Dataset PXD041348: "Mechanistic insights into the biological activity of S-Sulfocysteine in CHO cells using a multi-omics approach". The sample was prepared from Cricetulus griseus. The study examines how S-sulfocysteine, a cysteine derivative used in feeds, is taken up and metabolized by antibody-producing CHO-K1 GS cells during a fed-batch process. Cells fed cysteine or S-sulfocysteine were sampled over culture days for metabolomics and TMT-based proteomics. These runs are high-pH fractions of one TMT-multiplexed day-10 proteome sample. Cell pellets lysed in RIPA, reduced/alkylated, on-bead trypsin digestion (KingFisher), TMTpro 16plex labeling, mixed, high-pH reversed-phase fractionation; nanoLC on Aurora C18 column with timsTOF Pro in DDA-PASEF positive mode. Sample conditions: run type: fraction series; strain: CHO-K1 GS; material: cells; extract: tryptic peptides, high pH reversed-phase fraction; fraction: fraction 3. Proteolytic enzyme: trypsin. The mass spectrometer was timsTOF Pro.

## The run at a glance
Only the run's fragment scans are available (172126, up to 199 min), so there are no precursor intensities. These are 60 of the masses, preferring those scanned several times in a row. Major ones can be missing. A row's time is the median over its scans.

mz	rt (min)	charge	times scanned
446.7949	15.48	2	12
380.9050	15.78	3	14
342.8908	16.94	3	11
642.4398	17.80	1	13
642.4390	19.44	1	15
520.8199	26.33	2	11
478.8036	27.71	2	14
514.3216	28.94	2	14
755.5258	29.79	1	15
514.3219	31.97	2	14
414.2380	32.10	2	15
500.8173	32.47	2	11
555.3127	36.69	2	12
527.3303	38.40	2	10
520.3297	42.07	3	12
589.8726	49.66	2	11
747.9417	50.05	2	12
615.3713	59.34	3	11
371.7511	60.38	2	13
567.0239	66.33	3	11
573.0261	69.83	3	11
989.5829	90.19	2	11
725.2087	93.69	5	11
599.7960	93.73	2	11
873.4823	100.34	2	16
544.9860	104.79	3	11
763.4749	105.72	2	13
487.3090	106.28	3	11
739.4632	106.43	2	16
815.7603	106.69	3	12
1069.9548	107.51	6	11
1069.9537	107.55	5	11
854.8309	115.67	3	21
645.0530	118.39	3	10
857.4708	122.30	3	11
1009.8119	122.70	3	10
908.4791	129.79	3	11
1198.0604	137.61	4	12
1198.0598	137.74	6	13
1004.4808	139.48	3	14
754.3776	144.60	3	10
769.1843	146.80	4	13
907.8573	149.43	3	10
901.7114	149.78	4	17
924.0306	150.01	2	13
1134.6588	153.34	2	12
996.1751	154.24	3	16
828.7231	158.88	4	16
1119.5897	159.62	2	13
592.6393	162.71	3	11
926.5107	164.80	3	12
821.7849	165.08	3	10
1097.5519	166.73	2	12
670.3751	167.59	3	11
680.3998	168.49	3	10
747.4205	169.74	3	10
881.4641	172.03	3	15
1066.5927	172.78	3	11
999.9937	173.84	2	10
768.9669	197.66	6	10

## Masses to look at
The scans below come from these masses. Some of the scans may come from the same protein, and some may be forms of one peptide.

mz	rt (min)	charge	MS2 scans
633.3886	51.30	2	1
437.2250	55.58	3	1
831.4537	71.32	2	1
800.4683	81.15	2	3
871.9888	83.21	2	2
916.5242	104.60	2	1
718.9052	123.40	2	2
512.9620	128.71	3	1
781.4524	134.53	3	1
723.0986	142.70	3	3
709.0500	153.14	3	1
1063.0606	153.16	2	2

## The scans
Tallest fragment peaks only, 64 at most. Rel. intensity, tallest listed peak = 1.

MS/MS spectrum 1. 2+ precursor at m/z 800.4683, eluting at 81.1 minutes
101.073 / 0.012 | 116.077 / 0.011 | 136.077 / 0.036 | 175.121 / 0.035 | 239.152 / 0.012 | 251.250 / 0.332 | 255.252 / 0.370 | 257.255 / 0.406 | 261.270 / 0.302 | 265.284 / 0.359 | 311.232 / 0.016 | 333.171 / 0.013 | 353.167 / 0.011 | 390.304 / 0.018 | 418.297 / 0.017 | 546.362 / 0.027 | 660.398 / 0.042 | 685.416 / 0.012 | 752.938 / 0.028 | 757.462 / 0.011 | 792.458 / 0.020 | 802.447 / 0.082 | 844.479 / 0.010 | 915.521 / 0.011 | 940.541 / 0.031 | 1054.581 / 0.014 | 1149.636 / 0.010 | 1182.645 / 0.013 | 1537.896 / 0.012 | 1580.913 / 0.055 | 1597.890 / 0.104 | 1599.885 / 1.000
Proposed sequence: (tmtpro)-IQNPSAYAK(tmtpro)
P(correct): 90%
Protein: La-related protein 4B isoform X1 (Larp4b, A0A9J7FI18)
Labelled peaks: 136.077 is Y immonium, 390.304 is a1+, 418.297 is b1+, 546.362 is b2+, 660.398 is b3+, 685.416 is y3+, 757.462 is b4+, 844.479 is b5+, 915.521 is b6+, 940.541 is y6+, 1054.581 is y7+, 1149.636 is b8+, 1182.645 is y8+

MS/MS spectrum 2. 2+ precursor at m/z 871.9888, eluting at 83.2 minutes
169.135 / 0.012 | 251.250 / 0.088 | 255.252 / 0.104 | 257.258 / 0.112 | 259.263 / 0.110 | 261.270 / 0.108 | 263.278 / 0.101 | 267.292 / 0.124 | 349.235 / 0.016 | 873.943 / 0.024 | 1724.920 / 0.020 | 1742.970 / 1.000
Proposed sequence: (tmtpro)-VLGAGGSGPSPVTPSR
P(correct): 60%
Protein: Echinoderm microtubule-associated protein-like 3 (Eml3, A0A8C2M7A9), if the peptide is right
Labelled peaks: 1742.970 is p+

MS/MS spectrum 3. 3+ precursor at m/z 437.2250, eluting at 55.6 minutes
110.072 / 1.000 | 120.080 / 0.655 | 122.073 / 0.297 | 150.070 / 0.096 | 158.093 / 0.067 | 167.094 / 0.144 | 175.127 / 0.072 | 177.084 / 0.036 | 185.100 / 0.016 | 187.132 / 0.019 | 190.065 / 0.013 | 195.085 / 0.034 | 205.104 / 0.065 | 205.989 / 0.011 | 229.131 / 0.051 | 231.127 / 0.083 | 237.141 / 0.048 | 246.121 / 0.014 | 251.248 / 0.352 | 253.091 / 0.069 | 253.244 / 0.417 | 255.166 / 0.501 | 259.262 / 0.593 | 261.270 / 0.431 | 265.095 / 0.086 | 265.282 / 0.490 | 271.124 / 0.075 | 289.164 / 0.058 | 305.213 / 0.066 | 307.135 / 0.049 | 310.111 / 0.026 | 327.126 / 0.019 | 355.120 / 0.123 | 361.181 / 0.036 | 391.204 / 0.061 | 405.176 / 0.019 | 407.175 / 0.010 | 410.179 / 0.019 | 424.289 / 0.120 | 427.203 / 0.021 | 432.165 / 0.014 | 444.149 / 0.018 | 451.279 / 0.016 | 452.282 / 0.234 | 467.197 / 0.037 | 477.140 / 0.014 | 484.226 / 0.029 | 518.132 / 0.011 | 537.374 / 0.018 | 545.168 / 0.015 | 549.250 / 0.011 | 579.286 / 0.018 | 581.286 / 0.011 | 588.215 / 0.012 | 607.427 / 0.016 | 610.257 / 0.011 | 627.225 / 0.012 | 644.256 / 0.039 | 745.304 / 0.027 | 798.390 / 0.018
Proposed sequence: (tmtpro)-FLTC(cam)GHDR
P(correct): 99%
Protein: Echinoderm microtubule-associated protein-like 3 (Eml3, A0A8C2M7A9)
Labelled peaks: 110.072 is H immonium, 120.080 is F immonium, 158.093 is y1-NH3+, 305.213 is whole tag, 355.120 is internal C(cam)GH, 410.179 is y3-NH3+, 424.289 is a1+, 427.203 is y3+, 452.282 is b1+, 467.197 is y4-NH3+, 484.226 is y4+, 537.374 is a2+, 627.225 is y5-NH3+, 644.256 is y5+, 745.304 is y6+

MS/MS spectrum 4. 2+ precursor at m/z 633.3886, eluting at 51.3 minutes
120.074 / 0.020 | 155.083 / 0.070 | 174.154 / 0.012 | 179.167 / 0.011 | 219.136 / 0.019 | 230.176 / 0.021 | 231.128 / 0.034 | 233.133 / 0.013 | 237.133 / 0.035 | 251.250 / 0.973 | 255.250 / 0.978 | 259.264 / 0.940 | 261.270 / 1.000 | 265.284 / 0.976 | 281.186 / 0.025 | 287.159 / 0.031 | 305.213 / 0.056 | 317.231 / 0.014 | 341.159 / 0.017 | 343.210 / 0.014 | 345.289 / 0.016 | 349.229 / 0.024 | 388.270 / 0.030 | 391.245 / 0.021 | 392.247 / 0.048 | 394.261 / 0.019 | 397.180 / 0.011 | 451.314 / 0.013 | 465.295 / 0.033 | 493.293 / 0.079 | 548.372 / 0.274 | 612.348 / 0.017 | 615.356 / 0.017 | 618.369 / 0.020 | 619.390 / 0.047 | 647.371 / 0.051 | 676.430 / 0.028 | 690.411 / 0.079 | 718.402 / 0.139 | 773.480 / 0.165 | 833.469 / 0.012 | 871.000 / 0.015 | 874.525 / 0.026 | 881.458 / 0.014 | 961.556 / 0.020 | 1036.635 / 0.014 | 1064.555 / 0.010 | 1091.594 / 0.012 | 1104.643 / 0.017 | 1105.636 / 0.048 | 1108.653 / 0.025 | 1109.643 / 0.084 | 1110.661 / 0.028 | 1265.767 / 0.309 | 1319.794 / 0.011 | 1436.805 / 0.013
Proposed sequence: (tmtpro)-STPGAPK(tmtpro)
P(correct): 90%
Protein: La-related protein 4B isoform X1 (Larp4b, A0A9J7FI18)
Labelled peaks: 305.213 is whole tag, 392.247 is b1+, 451.314 is y1+, 465.295 is a2+, 493.293 is b2+, 548.372 is y2+, 647.371 is b4+, 676.430 is y4+, 690.411 is a5+, 718.402 is b5+, 773.480 is y5+, 874.525 is y6+, 1265.767 is p+

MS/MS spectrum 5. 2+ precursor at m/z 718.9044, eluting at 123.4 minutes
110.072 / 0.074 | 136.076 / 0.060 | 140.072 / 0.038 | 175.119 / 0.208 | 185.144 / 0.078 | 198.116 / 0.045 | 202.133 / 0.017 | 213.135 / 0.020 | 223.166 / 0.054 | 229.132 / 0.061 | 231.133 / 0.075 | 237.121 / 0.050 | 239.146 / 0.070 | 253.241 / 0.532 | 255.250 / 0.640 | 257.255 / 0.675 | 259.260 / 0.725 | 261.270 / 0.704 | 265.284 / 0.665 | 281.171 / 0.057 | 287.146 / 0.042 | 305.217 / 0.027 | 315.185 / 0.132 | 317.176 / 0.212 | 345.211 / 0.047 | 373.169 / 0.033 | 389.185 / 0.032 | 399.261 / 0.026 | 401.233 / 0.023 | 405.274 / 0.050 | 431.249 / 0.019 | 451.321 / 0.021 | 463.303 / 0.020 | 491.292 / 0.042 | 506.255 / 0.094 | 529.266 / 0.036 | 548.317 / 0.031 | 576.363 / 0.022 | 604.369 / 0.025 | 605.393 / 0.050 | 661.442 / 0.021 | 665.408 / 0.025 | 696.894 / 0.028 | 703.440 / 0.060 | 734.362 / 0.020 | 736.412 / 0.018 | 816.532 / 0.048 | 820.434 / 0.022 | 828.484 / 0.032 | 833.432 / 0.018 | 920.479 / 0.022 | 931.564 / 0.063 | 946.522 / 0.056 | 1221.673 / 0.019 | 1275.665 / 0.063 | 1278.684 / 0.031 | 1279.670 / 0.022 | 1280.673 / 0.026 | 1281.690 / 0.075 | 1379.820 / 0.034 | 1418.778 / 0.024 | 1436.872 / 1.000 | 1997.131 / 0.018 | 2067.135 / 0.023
Proposed sequence: (tmtpro)-WLVLDTETR
P(correct): 90%
Protein: Echinoderm microtubule-associated protein-like 3 (Eml3, A0A8C2M7A9)
Labelled peaks: 175.119 is y1+, 463.303 is a1+, 491.292 is b1+, 506.255 is y4+, 604.369 is b2+, 703.440 is b3+, 734.362 is y6+, 816.532 is b4+, 833.432 is y7+, 931.564 is b5+, 946.522 is y8+

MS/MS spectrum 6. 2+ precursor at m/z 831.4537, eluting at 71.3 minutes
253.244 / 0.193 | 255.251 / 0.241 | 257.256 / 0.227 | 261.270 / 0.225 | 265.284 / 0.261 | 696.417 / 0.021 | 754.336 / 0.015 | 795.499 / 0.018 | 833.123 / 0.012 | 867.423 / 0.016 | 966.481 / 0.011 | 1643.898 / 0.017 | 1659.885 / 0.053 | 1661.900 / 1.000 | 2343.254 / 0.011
Proposed sequence: (tmtpro)-DSSC(cam)IVTSGK(tmtpro)
P(correct): 90%
Protein: Echinoderm microtubule-associated protein-like 3 (Eml3, A0A8C2M7A9)
Labelled peaks: 696.417 is y4+, 754.336 is b4+, 795.499 is y5+, 867.423 is b5+, 966.481 is b6+, 1661.900 is p+

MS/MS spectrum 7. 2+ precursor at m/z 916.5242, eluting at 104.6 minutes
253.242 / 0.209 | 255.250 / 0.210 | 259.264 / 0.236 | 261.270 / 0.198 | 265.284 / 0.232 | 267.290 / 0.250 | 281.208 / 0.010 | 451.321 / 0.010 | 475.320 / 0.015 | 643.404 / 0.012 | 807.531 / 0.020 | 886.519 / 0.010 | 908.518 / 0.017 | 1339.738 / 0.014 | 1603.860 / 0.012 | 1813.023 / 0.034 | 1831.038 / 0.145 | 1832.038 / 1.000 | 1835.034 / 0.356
Proposed sequence: (tmtpro)-SNYNLEGISVK(tmtpro)
P(correct): 60%
Protein: Echinoderm microtubule-associated protein-like 3 (Eml3, A0A8C2M7A9), if the peptide is right
Labelled peaks: 451.321 is y1+, 807.531 is y5+, 1832.038 is p+

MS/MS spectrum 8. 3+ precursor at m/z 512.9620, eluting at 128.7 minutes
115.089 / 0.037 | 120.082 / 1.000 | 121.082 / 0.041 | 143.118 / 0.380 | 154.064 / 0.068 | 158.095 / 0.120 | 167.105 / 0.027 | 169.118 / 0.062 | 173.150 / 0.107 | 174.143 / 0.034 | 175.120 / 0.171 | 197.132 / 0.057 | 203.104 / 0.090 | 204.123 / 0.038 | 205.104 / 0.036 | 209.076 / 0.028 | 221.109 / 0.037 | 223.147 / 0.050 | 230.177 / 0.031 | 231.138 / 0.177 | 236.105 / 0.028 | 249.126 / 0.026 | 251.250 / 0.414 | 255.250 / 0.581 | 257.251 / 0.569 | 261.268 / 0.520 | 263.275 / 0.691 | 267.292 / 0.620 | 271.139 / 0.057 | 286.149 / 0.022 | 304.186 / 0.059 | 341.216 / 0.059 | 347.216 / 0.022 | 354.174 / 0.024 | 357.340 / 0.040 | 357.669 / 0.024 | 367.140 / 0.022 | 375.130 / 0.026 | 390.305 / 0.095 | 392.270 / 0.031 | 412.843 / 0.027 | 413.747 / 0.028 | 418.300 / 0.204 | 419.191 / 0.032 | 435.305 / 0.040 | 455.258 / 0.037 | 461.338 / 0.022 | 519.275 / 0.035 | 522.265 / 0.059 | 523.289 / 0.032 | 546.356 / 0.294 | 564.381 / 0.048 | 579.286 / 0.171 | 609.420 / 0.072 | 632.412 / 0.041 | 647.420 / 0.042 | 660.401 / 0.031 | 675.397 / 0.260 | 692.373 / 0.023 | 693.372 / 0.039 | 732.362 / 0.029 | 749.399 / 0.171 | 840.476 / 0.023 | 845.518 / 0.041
Proposed sequence: (tmtpro)-LQEIGLGAFER
P(correct): 99%
Protein: Echinoderm microtubule-associated protein-like 3 (Eml3, A0A8C2M7A9)
Labelled peaks: 120.082 is F immonium, 158.095 is y1-NH3+, 175.120 is y1+, 286.149 is y2-H2O+, 341.216 is internal IGLG, 390.305 is a1+, 418.300 is b1+, 522.265 is y4+, 546.356 is b2+, 579.286 is y5+, 675.397 is b3+, 692.373 is y6+, 732.362 is y7-NH3+, 749.399 is y7+, 845.518 is b5+

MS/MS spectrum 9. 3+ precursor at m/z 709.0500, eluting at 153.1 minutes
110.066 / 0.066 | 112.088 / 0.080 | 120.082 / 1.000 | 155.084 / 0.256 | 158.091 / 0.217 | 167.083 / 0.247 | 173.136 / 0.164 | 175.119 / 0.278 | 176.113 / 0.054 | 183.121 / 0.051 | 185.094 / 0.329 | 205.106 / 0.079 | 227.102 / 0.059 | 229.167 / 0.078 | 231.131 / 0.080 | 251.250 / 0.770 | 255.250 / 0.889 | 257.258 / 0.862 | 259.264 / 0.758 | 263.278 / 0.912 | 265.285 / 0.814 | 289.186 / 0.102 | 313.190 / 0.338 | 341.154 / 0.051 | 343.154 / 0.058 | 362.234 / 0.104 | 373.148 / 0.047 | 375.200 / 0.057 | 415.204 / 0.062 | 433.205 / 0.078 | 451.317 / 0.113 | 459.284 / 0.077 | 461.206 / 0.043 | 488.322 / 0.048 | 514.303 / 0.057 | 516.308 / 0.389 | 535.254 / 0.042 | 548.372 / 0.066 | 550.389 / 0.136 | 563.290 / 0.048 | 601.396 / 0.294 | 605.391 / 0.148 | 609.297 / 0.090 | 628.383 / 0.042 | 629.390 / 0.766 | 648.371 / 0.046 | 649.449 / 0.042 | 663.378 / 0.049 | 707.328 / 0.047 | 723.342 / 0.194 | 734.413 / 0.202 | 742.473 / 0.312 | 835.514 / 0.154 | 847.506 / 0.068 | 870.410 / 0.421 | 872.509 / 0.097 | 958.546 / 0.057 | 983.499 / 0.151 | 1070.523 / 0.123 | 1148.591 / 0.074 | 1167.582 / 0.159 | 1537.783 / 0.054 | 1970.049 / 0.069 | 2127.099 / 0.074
Proposed sequence: (tmtpro)-GPGLLESPSIFNFTADR
P(correct): 99%
Protein: La-related protein 4B isoform X1 (Larp4b, A0A9J7FI18)
Labelled peaks: 112.088 is R-NH3 immonium, 120.082 is F immonium, 158.091 is y1-NH3+, 175.119 is y1+, 362.234 is b1+, 375.200 is internal IFN, 459.284 is b2+, 488.322 is a3+, 516.308 is b3+, 601.396 is a4+, 609.297 is y5+, 629.390 is b4+, 723.342 is y6+, 742.473 is b5+, 870.410 is y7+, 958.546 is b7+, 983.499 is y8+, 1070.523 is y9+, 1167.582 is y10+

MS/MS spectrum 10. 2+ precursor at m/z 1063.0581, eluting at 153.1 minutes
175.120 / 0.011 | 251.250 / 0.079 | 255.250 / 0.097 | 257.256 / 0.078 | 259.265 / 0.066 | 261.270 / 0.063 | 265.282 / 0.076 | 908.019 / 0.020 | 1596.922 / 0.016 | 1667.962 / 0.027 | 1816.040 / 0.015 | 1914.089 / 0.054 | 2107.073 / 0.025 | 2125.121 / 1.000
Proposed sequence: (tmtpro)-GPGLLESPSIFNFTADR
P(correct): 60%
Protein: La-related protein 4B isoform X1 (Larp4b, A0A9J7FI18), if the peptide is right
Labelled peaks: 175.120 is y1+, 2125.121 is p+

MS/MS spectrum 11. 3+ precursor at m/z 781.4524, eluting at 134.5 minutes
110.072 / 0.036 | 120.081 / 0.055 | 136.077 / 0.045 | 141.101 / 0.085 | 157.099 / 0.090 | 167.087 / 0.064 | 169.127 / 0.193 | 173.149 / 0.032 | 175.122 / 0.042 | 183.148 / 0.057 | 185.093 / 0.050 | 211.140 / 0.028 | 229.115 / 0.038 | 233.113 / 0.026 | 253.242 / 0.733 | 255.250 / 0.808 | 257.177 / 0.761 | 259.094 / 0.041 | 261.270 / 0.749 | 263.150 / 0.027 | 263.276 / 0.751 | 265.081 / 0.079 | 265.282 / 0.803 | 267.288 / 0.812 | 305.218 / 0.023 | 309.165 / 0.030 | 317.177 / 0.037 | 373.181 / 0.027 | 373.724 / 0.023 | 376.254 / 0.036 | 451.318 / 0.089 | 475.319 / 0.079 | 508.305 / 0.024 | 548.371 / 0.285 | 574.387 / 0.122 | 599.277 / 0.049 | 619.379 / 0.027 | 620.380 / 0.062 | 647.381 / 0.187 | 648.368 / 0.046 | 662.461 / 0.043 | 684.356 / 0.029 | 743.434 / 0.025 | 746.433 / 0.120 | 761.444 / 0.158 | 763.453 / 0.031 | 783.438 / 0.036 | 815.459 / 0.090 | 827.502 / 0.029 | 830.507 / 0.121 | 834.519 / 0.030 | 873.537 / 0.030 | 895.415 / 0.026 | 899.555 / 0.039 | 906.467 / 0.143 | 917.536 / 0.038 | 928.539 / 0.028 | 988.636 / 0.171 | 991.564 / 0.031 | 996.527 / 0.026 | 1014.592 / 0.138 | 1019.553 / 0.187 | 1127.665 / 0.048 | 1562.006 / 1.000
Proposed sequence: (tmtpro)-DQVVC(cam)LPVLPSPANPK(tmtpro)
P(correct): 90%
Protein: Volume-regulated anion channel subunit LRRC8D (Lrrc8d, A0A061HWP9)
Labelled peaks: 451.318 is y1+, 548.371 is y2+, 619.379 is a3+, 746.433 is b4+, 830.507 is y5+, 906.467 is b5+, 917.536 is y6+, 1014.592 is y7+, 1019.553 is b6+, 1127.665 is y8+

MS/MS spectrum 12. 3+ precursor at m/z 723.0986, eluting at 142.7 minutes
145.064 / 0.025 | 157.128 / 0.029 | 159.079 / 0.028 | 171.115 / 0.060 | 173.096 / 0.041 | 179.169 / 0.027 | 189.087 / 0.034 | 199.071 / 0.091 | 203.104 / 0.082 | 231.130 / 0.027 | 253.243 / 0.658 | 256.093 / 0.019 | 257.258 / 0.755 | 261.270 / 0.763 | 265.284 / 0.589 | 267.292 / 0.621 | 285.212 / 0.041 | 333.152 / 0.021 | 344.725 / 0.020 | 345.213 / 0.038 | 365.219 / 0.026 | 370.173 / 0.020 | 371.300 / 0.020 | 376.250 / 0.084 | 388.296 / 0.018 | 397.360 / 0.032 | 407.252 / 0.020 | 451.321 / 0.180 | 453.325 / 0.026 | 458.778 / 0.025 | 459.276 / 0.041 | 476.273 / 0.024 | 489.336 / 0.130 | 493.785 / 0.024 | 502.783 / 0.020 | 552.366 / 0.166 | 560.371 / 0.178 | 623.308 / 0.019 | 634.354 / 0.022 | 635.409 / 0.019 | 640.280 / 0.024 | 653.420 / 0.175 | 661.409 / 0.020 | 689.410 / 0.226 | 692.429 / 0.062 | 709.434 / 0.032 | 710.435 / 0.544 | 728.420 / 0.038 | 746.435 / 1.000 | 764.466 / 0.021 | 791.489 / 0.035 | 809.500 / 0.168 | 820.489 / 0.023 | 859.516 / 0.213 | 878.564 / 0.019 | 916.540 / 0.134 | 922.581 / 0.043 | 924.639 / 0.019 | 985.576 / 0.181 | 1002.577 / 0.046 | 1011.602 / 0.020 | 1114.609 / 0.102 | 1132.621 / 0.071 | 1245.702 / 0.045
Proposed sequence: (tmtpro)-AIAEGLGSELLVGTTK(tmtpro)
P(correct): 99%
Protein: Echinoderm microtubule-associated protein-like 3 (Eml3, A0A8C2M7A9)
Labelled peaks: 203.104 is internal TT, 376.250 is b1+, 451.321 is y1+, 489.336 is b2+, 552.366 is y2+, 560.371 is b3+, 635.409 is y3-H2O+, 653.420 is y3+, 689.410 is b4+, 692.429 is y4-H2O+, 710.435 is y4+, 728.420 is b5-H2O+, 746.435 is b5+, 791.489 is y5-H2O+, 809.500 is y5+, 859.516 is b6+, 916.540 is b7+, 922.581 is y6+, 985.576 is b8-H2O+, 1114.609 is b9-H2O+, 1132.621 is b9+, 1245.702 is b10+

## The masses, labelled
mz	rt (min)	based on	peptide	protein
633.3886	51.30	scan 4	(tmtpro)-STPGAPK(tmtpro)	Larp4b
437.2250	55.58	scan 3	(tmtpro)-FLTC(cam)GHDR	Eml3
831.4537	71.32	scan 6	(tmtpro)-DSSC(cam)IVTSGK(tmtpro)	Eml3
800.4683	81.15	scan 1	(tmtpro)-IQNPSAYAK(tmtpro)	Larp4b
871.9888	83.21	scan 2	(tmtpro)-VLGAGGSGPSPVTPSR (uncertain)	Eml3, if the peptide is right
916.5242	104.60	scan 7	(tmtpro)-SNYNLEGISVK(tmtpro) (uncertain)	Eml3, if the peptide is right
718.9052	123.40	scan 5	(tmtpro)-WLVLDTETR	Eml3
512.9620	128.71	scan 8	(tmtpro)-LQEIGLGAFER	Eml3
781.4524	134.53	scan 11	(tmtpro)-DQVVC(cam)LPVLPSPANPK(tmtpro)	Lrrc8d
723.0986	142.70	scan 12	(tmtpro)-AIAEGLGSELLVGTTK(tmtpro)	Eml3
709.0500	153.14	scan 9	(tmtpro)-GPGLLESPSIFNFTADR	Larp4b
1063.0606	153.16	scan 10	(tmtpro)-GPGLLESPSIFNFTADR (uncertain)	Larp4b, if the peptide is right

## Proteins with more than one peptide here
- Scans 1, 4 and 9: 3 peptides of La-related protein 4B isoform X1 (Larp4b, A0A9J7FI18). These scans cover residues 450-466, 486-494 and 723-729 of its 760 residues. Scan 10 may belong here too.
- Scans 3, 5, 6, 8 and 12: 5 peptides of Echinoderm microtubule-associated protein-like 3 (Eml3, A0A8C2M7A9). These scans cover residues 351-361, 418-427, 563-578, 613-620 and 663-671 of its 897 residues. Scans 2 and 7 may belong here too.